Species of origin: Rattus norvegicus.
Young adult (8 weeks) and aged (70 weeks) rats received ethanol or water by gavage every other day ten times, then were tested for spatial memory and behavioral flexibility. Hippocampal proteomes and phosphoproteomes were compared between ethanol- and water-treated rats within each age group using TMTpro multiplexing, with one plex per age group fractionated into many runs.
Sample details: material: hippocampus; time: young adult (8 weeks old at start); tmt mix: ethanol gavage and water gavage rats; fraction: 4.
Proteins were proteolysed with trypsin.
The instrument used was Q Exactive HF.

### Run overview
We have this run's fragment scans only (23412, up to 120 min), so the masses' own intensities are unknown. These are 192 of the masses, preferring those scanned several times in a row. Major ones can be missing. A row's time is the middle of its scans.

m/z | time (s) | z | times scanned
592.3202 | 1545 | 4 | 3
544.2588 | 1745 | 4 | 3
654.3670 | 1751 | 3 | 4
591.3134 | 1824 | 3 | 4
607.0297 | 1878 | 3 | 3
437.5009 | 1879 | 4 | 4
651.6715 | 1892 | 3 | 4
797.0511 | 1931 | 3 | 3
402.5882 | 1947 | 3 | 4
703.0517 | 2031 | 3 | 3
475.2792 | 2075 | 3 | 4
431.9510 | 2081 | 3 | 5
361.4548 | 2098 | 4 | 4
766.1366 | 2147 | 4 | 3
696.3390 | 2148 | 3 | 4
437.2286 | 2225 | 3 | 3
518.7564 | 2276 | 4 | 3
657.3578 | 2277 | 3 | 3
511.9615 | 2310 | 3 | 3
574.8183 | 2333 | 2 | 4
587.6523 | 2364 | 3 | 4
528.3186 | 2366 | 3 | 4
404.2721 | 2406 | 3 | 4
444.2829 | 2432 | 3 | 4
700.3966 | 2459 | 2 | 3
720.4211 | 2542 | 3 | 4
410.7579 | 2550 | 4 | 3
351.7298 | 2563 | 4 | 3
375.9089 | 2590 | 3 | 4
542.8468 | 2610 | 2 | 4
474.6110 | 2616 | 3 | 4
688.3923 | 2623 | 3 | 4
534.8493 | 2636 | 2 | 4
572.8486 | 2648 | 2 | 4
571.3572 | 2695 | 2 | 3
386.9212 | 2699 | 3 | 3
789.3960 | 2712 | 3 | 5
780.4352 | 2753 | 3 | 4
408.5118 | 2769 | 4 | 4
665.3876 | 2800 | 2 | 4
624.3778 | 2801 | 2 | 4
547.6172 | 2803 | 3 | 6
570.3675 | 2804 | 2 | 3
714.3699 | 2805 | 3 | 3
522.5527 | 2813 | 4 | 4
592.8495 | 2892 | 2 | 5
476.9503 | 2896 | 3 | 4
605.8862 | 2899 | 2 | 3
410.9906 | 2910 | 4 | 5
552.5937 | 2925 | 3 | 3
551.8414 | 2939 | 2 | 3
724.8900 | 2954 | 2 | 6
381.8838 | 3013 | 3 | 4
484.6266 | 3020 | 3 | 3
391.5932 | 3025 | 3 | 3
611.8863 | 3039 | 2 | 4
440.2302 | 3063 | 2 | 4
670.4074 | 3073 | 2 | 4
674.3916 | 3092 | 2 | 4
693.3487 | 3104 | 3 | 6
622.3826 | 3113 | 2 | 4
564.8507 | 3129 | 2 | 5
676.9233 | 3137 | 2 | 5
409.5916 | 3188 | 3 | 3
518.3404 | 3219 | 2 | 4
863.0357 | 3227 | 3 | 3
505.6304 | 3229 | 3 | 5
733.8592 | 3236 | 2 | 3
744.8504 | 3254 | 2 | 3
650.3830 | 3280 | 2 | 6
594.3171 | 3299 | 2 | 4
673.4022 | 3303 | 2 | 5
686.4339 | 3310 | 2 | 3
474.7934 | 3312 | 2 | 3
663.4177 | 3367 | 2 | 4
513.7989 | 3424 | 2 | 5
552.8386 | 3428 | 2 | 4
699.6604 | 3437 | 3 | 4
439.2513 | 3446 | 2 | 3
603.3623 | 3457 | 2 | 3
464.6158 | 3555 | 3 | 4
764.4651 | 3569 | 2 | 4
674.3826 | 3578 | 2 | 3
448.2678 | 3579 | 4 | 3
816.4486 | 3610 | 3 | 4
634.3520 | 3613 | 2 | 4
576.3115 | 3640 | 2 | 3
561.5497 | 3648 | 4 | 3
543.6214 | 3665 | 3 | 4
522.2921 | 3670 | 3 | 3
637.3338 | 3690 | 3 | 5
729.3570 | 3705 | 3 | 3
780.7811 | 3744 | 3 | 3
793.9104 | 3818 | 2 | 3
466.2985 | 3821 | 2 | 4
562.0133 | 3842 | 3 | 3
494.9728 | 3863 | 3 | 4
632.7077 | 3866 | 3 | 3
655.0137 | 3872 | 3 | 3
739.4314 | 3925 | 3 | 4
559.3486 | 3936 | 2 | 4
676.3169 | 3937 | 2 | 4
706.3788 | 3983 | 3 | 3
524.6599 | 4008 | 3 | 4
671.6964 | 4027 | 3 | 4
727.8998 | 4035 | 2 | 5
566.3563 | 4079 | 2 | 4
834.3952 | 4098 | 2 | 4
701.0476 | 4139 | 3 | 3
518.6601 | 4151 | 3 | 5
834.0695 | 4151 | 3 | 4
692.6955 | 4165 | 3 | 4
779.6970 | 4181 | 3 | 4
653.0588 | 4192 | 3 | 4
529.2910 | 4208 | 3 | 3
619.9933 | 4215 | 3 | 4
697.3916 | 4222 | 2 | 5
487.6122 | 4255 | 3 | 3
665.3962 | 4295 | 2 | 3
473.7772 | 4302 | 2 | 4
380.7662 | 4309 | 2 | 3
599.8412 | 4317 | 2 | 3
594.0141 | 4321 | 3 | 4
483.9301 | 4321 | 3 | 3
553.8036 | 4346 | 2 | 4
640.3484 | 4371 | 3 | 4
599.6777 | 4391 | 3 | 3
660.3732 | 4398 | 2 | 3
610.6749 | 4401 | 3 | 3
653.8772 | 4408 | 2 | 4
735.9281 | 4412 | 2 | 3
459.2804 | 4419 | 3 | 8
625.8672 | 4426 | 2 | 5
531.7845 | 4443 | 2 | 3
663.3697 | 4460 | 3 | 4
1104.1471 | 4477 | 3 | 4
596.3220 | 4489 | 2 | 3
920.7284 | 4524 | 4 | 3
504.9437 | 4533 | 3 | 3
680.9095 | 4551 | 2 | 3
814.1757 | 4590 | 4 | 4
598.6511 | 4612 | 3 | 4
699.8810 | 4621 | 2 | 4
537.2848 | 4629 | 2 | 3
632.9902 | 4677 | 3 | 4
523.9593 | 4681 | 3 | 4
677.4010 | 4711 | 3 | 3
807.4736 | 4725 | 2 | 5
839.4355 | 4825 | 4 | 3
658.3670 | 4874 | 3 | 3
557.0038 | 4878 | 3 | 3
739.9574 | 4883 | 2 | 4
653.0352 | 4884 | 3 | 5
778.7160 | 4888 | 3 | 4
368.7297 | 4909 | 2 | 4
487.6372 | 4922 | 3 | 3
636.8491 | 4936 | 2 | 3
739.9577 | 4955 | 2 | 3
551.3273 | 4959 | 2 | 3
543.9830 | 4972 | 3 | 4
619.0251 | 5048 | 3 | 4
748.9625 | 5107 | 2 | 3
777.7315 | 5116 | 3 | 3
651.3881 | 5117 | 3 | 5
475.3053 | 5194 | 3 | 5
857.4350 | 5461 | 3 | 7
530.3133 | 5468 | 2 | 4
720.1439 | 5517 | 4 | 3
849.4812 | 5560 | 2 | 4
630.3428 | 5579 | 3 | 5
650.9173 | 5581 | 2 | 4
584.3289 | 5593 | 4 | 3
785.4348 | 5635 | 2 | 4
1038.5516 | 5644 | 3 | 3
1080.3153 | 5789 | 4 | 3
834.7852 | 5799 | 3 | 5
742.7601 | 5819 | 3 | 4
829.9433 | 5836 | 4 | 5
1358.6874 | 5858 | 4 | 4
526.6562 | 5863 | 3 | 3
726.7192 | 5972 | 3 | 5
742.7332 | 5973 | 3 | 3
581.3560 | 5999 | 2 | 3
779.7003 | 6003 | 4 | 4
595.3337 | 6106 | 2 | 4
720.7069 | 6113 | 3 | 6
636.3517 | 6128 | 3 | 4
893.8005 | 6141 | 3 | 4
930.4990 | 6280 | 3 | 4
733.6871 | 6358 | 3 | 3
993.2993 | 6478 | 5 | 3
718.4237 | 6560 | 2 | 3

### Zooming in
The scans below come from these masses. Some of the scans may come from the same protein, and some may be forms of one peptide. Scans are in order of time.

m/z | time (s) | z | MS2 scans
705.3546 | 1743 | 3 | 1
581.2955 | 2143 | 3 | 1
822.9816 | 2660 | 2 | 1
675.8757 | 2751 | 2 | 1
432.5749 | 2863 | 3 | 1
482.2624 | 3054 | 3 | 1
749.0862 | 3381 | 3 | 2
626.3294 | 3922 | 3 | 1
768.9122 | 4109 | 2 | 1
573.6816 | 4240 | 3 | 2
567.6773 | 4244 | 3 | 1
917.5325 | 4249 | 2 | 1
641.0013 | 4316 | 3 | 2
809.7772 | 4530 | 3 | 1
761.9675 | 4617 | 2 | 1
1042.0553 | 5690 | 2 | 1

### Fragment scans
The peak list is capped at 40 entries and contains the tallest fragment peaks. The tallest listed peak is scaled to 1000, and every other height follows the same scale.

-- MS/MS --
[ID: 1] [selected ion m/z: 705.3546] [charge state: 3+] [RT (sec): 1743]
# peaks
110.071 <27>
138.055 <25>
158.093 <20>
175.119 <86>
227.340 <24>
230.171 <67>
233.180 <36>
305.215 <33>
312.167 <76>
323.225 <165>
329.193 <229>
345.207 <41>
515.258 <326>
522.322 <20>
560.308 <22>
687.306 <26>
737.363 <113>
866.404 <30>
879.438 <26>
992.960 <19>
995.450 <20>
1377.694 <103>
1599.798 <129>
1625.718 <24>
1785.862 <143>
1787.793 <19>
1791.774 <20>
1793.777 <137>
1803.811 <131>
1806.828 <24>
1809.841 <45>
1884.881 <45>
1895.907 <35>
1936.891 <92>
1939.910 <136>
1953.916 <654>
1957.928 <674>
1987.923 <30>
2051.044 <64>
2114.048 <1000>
Ions assigned:
mz,ion
158.093,y1-NH3
175.119,y1
305.215,intact tag
312.167,y3-NH3
329.193,y3
515.258,y5
560.308,y8²⁺
687.306,y7
737.363,b4
866.404,b5
995.450,b6
1377.694,y10
1599.798,b9
1785.862,b11
2114.048,precursor
Leading candidate: (tmtpro)-STEDEEK(tmtpro)GDGEPGR 99%
Source protein: Formin homology 2 domain containing 3 (Fhod3, F1LRX2)

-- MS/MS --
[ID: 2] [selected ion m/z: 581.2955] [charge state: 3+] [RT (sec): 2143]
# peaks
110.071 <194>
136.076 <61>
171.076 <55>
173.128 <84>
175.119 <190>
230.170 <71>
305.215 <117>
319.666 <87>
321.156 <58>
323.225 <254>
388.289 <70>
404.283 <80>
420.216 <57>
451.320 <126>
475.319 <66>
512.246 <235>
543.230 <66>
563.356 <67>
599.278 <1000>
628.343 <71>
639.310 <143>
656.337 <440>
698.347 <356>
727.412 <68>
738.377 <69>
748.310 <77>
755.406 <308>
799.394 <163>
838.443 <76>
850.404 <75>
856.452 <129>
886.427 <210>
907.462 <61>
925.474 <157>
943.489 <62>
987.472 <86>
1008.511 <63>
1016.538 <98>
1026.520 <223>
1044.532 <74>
Ions assigned:
mz,ion
136.076,imm(Y)
175.119,y1
319.666,b5-H2O²⁺
321.156,y2-NH3
420.216,b7-NH3²⁺
512.246,y4
599.278,y5
628.343,a5
639.310,b5-NH3
656.337,b5
698.347,y6
727.412,a6
738.377,b6-NH3
755.406,b6
799.394,y7
838.443,b7-H2O
856.452,b7
886.427,y8
925.474,b8-H2O
943.489,b8
987.472,y9
1016.538,a9
1026.520,b9-H2O
1044.532,b9
Leading candidate: QIREEVTSTVSSSYR 99%
Source protein: Microtubule-associated protein 6 (Map6, Q63560)

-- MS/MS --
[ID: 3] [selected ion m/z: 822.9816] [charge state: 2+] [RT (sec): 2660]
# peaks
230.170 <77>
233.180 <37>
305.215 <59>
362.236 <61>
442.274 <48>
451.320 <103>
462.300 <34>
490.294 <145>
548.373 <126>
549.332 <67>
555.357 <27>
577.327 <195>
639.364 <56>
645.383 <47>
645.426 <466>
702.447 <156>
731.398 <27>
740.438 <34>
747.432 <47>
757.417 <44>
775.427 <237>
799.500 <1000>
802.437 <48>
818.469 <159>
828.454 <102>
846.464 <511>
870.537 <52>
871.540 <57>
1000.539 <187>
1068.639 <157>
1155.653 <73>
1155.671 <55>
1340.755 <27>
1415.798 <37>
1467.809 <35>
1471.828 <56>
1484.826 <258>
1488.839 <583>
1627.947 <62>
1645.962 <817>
Ions assigned:
mz,ion
305.215,intact tag
362.236,b1
451.320,y1
462.300,a2
490.294,b2
548.373,y2
549.332,a3
577.327,b3
645.426,y3
702.447,y4
747.432,a5
757.417,b5-H2O
775.427,b5
799.500,y5
818.469,a6
828.454,b6-H2O
846.464,b6
870.537,y6
871.540,y6 13C
1000.539,b8
1068.639,y8
1155.671,y9
Leading candidate: (tmtpro)-GQSPTAPGPPK(tmtpro) 99%
Source protein: Microtubule-associated protein 6 (Map6, Q63560)

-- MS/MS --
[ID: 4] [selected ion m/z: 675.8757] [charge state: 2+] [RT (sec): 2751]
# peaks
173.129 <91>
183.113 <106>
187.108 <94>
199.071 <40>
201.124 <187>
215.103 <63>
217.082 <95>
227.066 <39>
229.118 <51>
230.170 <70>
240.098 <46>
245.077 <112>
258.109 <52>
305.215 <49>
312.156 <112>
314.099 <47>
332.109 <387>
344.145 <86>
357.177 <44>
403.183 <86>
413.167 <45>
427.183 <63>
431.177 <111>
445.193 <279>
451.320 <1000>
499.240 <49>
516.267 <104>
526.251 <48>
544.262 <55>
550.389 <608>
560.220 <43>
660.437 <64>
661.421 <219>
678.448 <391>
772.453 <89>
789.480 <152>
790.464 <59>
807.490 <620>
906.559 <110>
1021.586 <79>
Ions assigned:
mz,ion
173.129,a2
183.113,b2-H2O
187.108,int DV-CO
199.071,int SE-H2O
201.124,b2
215.103,int DV
217.082,int SE
227.066,int ED-H2O
229.118,int VE
240.098,int EQ-H2O
245.077,int ED
258.109,int EQ
305.215,intact tag
312.156,b3-H2O
314.099,int SED-H2O
332.109,int SED
344.145,int EDV
357.177,int VEQ
427.183,b4-H2O
431.177,int SEDV
445.193,b4
451.320,y1
516.267,a5
526.251,b5-H2O
544.262,b5
550.389,y2
660.437,y3-H2O
661.421,y3-NH3
678.448,y3
789.480,y4-H2O
790.464,y4-NH3
807.490,y4
906.559,y5
1021.586,y6
Leading candidate: LSEDVEQVK(tmtpro) 99%
Source protein: Syntaxin-1B (Stx1b, P61265)

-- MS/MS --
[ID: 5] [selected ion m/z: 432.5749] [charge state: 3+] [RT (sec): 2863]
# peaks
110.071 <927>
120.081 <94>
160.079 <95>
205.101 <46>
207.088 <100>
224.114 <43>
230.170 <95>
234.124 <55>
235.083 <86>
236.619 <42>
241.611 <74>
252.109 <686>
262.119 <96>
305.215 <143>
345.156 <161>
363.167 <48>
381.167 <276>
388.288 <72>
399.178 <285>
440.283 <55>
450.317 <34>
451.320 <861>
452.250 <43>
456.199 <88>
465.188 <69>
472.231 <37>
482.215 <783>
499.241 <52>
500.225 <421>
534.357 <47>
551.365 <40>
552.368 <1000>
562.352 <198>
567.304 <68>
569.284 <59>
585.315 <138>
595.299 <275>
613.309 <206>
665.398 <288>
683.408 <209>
Ions assigned:
mz,ion
110.071,imm(H)
120.081,imm(F)
224.114,a2
234.124,int NF-CO
235.083,b2-NH3
241.611,b4-H2O²⁺
252.109,b2
262.119,int NF
305.215,intact tag
345.156,int NFT-H2O
363.167,int NFT
381.167,b3-H2O
399.178,b3
451.320,y1
472.231,a4
482.215,b4-H2O
500.225,b4
534.357,y2-H2O
552.368,y2
585.315,a5
595.299,b5-H2O
613.309,b5
665.398,y3-H2O
683.408,y3
Leading candidate: HNFTIMTK(tmtpro) 99%
Source protein: Calcium binding protein 39-like (Cab39l, F7FIZ4)

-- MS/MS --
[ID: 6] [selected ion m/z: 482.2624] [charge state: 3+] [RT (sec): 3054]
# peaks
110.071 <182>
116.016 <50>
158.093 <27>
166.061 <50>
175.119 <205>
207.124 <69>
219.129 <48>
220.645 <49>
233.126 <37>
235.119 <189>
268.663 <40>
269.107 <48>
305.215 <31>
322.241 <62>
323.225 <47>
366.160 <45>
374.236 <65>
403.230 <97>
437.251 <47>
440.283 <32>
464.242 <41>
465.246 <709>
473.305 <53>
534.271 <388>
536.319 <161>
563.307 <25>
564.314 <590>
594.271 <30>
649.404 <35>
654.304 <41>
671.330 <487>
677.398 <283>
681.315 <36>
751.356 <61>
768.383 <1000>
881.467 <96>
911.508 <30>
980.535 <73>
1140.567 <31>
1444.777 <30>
Ions assigned:
mz,ion
110.071,imm(H)
158.093,y1-NH3
175.119,y1
207.124,int PH-CO
235.119,int PH
269.107,int HM
305.215,intact tag
366.160,int PHM
403.230,y3
437.251,a1
465.246,b1
534.271,y4
536.319,a2
564.314,b2
594.271,int PHMVE
649.404,a3
654.304,y5-NH3
671.330,y5
677.398,b3
751.356,y6-NH3
768.383,y6
881.467,y7
911.508,b5
980.535,y8
1444.777,precursor
Leading candidate: (tmtpro)-C(cam)VLPHMVER 99%
Source protein: Dehydrogenase/reductase 7 (Dhrs7, D4A0T8)

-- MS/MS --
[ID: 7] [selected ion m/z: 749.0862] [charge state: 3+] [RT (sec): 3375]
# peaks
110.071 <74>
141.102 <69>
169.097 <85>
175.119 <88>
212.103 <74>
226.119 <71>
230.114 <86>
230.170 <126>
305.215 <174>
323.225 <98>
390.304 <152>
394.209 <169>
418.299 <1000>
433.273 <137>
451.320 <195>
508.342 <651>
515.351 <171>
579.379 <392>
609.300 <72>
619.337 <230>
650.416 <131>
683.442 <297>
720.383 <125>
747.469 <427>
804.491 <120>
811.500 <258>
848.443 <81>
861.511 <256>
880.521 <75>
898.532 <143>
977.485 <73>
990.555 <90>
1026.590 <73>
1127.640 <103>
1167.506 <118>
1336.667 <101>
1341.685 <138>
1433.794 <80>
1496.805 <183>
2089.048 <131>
Ions assigned:
mz,ion
141.102,int PA-CO
169.097,int PA
212.103,int GGP
226.119,int GPA
230.114,int QT
305.215,intact tag
390.304,a1
394.209,int PPAQ
418.299,b1
451.320,y1
508.342,y2
515.351,b2
579.379,y3
609.300,int PPAQSQ
650.416,y4
683.442,b4
747.469,y5
804.491,y6
811.500,b5
861.511,y7
880.521,b6-H2O
898.532,b6
990.555,y8
1026.590,b7
1127.640,b8
Leading candidate: (tmtpro)-LPPAQSQTQEGGPAAGK(tmtpro) 99%
Source protein: Microtubule-associated protein 6 (Map6, Q63560)

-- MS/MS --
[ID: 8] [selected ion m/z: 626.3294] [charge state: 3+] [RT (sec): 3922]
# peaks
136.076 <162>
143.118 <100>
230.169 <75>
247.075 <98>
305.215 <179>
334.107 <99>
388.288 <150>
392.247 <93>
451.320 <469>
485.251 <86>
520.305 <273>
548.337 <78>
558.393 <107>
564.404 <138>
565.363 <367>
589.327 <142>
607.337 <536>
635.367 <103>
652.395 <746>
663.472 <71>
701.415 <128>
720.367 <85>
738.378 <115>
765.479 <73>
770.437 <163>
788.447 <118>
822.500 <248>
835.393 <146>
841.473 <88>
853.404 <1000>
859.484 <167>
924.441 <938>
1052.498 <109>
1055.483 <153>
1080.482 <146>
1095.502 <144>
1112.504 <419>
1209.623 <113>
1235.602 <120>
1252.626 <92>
Ions assigned:
mz,ion
247.075,int MD
305.215,intact tag
334.107,int SMD
392.247,b1
451.320,y1
520.305,b2
548.337,y2-NH3
565.363,y2
589.327,b3-H2O
607.337,b3
635.367,y3-NH3
652.395,y3
720.367,b4-H2O
738.378,b4
765.479,y4
822.500,y5
835.393,b5-H2O
853.404,b5
924.441,b6
1055.483,b7
1112.504,b8
1252.626,y9-H2O
Leading candidate: (tmtpro)-SQSMDAMGLSNK(tmtpro) 99%
Source protein: Rap1 GTPase-activating protein (Rap1gap, A0A8I5ZN32)

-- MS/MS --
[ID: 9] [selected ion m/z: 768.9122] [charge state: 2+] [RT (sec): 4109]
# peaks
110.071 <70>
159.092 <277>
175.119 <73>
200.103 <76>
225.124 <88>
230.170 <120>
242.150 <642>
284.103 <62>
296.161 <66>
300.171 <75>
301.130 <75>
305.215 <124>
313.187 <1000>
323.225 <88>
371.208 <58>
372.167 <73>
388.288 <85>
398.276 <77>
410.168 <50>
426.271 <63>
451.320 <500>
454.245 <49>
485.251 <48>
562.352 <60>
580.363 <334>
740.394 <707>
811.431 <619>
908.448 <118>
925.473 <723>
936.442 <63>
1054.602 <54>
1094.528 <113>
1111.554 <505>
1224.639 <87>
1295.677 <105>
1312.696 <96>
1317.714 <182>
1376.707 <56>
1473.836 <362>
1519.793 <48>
Ions assigned:
mz,ion
159.092,imm(W)
200.103,int QA
225.124,b2-NH3
242.150,b2
296.161,b3-NH3
300.171,int LW
301.130,int WN
305.215,intact tag
313.187,b3
371.208,int ALW
372.167,int WNA
398.276,a4
426.271,b4
451.320,y1
485.251,int ALWN
562.352,y2-H2O
580.363,y2
740.394,y3
811.431,y4
908.448,y5-NH3
925.473,y5
1094.528,y6-NH3
1111.554,y6
1224.639,y7
1295.677,y8
Leading candidate: LQALWNAC(cam)EK(tmtpro) 99%
Source protein: Rho GTPase-activating protein 44 (Arhgap44, F1LQX4)

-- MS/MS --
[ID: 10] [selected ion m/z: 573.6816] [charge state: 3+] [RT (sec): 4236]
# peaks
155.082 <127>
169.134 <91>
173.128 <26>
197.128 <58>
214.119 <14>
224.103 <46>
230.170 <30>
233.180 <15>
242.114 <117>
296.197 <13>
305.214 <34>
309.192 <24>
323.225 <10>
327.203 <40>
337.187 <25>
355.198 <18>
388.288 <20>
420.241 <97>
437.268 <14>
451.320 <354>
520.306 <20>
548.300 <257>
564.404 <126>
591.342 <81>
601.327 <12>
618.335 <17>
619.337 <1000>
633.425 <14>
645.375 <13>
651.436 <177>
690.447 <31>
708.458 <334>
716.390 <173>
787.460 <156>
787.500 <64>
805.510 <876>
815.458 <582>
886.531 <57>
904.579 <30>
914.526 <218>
Ions assigned:
mz,ion
155.082,int PG
169.134,int PV-CO
197.128,int PV
224.103,int PGS-H2O
242.114,int PGS
296.197,int PVV
305.214,intact tag
355.198,int PGSL
420.241,b1
451.320,y1
520.306,a2
548.300,b2
564.404,y2
591.342,a3
601.327,b3-H2O
619.337,b3
633.425,y3-H2O
651.436,y3
690.447,y4-H2O
708.458,y4
716.390,b4
787.460,a5
787.500,y5-H2O
805.510,y5
815.458,b5
886.531,a6
904.579,y6
914.526,b6
Leading candidate: (tmtpro)-DQAPVVPGSLK(tmtpro) 99%
Source protein: Microtubule-associated protein 6 (Map6, Q63560)

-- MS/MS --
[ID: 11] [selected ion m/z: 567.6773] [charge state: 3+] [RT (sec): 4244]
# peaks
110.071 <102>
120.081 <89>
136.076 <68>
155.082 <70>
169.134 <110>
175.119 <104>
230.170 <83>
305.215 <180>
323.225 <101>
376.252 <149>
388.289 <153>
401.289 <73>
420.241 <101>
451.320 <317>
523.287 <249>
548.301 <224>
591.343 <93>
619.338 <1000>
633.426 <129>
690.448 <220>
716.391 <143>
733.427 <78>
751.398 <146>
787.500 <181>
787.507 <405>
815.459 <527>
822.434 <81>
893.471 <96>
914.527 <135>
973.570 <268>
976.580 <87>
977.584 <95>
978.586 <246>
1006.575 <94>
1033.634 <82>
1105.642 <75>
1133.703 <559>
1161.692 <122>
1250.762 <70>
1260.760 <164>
Against scan 10, this peptide measures about 18.01 Da lighter. Shared peaks include scan 10's b1, b2, b3, b4, b5, b6 and y1. Shifted by that mass: that scan's y3 to 633.426, y4 to 690.448, y5 to 787.500.
Ions assigned:
mz,ion
155.082,int PG
305.215,intact tag
420.241,b1
451.320,y1
548.301,b2
591.343,a3
619.338,b3
633.426,y3
690.448,y4
716.391,b4
787.500,y5
815.459,b5
914.527,b6
Leading candidate: (tmtpro)-DQAPVVPGS(-h2o)LK(tmtpro) 90%
Source protein: Microtubule-associated protein 6 (Map6, Q63560)

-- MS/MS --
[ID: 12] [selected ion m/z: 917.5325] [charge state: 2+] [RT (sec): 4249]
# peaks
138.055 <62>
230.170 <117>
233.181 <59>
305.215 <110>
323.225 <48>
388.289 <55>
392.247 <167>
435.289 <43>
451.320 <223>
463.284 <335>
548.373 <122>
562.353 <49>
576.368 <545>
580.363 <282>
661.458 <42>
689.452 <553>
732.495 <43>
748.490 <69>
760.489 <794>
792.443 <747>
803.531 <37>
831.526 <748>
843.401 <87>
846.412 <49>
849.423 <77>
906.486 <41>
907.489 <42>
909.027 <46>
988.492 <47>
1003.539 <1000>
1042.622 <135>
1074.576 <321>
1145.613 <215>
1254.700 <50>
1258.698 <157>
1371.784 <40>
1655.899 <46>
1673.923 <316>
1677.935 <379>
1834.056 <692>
Ions assigned:
mz,ion
305.215,intact tag
392.247,b1
435.289,a2
451.320,y1
463.284,b2
548.373,a3
562.353,y2-H2O
576.368,b3
580.363,y2
661.458,a4
689.452,b4
732.495,a5
760.489,b5
792.443,y4
803.531,a6
831.526,b6
906.486,y5
907.489,y5 13C
909.027,precursor-NH3²⁺
1003.539,y6
1042.622,b8
1074.576,y7
1145.613,y8
1254.700,b10
1258.698,y9
1371.784,y10
1834.056,precursor
Leading candidate: (tmtpro)-SAILAAPNPDEK(tmtpro) 99%
Source protein: Syntaxin-1B (Stx1b, P61265)

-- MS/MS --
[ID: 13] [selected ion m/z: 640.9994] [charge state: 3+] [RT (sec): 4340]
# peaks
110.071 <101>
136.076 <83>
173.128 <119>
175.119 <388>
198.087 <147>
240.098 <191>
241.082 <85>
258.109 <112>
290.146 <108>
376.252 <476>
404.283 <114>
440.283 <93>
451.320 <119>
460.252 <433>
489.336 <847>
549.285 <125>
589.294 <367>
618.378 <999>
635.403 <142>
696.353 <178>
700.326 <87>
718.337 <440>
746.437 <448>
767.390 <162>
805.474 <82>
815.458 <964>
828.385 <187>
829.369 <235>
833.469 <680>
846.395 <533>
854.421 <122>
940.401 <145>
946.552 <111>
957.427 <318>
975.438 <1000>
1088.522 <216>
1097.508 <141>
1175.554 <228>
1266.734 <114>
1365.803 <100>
Ions assigned:
mz,ion
175.119,y1
240.098,int EQ-H2O
258.109,int EQ
290.146,y2
376.252,b1
460.252,y4
489.336,b2
589.294,y5
618.378,b3
700.326,y6-H2O
718.337,y6
746.437,b4
805.474,a5
815.458,b5-H2O
828.385,y7-H2O
829.369,y7-NH3
833.469,b5
846.395,y7
946.552,b6
957.427,y8-H2O
975.438,y8
1088.522,y9
1175.554,y10
Leading candidate: (tmtpro)-AIEQSIEQEEGLN(deam)R 99%
Source protein: Syntaxin-1B (Stx1b, P61265)

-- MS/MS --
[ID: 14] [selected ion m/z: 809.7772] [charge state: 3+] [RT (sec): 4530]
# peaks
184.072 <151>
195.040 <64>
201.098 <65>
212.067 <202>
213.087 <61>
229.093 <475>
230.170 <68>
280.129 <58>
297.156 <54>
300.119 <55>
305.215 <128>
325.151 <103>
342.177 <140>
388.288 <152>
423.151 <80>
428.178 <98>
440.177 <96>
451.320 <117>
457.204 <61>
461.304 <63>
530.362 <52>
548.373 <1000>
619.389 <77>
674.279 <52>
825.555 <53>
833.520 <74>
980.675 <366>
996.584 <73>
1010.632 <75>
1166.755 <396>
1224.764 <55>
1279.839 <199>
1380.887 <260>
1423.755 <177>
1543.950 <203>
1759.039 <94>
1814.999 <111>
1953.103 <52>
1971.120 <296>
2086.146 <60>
Ions assigned:
mz,ion
201.098,a2
212.067,b2-NH3
213.087,int DP
229.093,b2
300.119,int PDS
305.215,intact tag
325.151,b3-NH3
342.177,b3
428.178,int PDSQ
440.177,b4-NH3
451.320,y1
457.204,b4
530.362,y2-H2O
548.373,y2
619.389,int WK(tmtpro)
833.520,int TLWK(tmtpro)
980.675,y3
1166.755,y4
1279.839,y5
1380.887,y6
1543.950,y7
1759.039,y9
1953.103,y11-H2O
1971.120,y11
2086.146,y12
Leading candidate: NNLDPDSQYTLWK(tmtpro)PK(tmtpro) 99%
Source protein: Dehydrogenase/reductase 7 (Dhrs7, D4A0T8)

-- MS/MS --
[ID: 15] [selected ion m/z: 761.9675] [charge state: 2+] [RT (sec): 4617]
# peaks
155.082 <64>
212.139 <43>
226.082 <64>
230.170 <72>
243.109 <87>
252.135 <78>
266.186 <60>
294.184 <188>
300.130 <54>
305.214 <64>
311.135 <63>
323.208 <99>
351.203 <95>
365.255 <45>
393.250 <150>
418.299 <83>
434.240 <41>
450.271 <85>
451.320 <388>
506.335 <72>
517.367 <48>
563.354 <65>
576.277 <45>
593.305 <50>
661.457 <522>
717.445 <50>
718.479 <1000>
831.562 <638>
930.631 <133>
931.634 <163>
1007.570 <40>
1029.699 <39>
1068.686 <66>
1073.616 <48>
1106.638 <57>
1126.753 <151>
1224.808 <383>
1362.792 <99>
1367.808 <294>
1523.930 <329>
Ions assigned:
mz,ion
155.082,int GP
226.082,b2-NH3
243.109,b2
252.135,int GPP
294.184,int PPV
300.130,b3
305.214,intact tag
351.203,int GPPV
393.250,int PPVV
451.320,y1
506.335,int PPVVL
563.354,int PPVVLG
576.277,b6-NH3
593.305,b6
661.457,y3
718.479,y4
831.562,y5
930.631,y6
1029.699,y7
1126.753,y8
Leading candidate: NQGPPVVLGPIK(tmtpro) 99%
Source protein: Microtubule-associated protein 6 (Map6, Q63560)

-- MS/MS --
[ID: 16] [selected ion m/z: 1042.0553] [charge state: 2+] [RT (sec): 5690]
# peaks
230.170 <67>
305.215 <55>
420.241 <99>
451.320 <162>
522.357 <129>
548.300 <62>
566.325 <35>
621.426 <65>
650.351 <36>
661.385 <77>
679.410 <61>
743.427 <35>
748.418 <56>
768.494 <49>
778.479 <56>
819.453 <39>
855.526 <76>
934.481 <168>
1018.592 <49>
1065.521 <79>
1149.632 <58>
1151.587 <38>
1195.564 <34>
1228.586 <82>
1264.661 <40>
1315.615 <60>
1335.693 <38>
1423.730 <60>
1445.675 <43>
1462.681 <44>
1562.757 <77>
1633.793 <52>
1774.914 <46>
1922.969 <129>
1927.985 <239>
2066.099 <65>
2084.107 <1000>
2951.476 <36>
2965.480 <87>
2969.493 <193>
Ions assigned:
mz,ion
305.215,intact tag
420.241,b1
451.320,y1
522.357,y2
548.300,b2
621.426,y3
661.385,b3
748.418,b4
768.494,y4
819.453,b5
855.526,y5
934.481,b6
1018.592,y6
1065.521,b7
1149.632,y7
1228.586,b8
1264.661,y8
1315.615,b9
1335.693,y9
1462.681,b10
Leading candidate: (tmtpro)-DQLSADMYSFVAK(tmtpro) 99%
Source protein: Rho GTPase-activating protein 44 (Arhgap44, F1LQX4)

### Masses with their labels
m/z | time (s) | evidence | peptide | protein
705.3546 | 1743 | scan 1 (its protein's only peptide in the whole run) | (tmtpro)-STEDEEK(tmtpro)GDGEPGR | Fhod3 (rests on one peptide)
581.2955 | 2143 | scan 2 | QIREEVTSTVSSSYR | Map6
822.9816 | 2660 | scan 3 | (tmtpro)-GQSPTAPGPPK(tmtpro) | Map6
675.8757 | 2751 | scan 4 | LSEDVEQVK(tmtpro) | Stx1b
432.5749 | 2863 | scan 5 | HNFTIMTK(tmtpro) | Cab39l
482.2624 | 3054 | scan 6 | (tmtpro)-C(cam)VLPHMVER | Dhrs7
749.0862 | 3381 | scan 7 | (tmtpro)-LPPAQSQTQEGGPAAGK(tmtpro) | Map6
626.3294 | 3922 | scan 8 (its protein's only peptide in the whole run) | (tmtpro)-SQSMDAMGLSNK(tmtpro) | Rap1gap (rests on one peptide)
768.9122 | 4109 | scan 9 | LQALWNAC(cam)EK(tmtpro) | Arhgap44
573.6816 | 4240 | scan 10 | (tmtpro)-DQAPVVPGSLK(tmtpro) | Map6
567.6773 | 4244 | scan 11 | (tmtpro)-DQAPVVPGS(-h2o)LK(tmtpro) | Map6
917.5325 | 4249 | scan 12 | (tmtpro)-SAILAAPNPDEK(tmtpro) | Stx1b
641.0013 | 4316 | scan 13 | (tmtpro)-AIEQSIEQEEGLN(deam)R | Stx1b
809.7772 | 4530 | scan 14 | NNLDPDSQYTLWK(tmtpro)PK(tmtpro) | Dhrs7
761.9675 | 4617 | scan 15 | NQGPPVVLGPIK(tmtpro) | Map6
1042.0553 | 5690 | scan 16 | (tmtpro)-DQLSADMYSFVAK(tmtpro) | Arhgap44

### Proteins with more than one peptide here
- Scans 2, 3, 7, 10, 11 and 15: 5 peptides of Microtubule-associated protein 6 (Map6, Q63560). These scans cover residues 256-272, 463-477, 668-689 and 875-886 of its 952 residues.
- Scans 4, 12 and 13: 3 peptides of Syntaxin-1B (Stx1b, P61265). These scans cover residues 46-54, 58-69 and 94-107 of its 288 residues.
- Scans 6 and 14: 2 peptides of Dehydrogenase/reductase 7 (Dhrs7, D4A0T8). These scans cover residues 172-180 and 322-336 of its 338 residues.
- Scans 9 and 16: 2 peptides of Rho GTPase-activating protein 44 (Arhgap44, F1LQX4). These scans cover residues 195-207 and 360-369 of its 814 residues.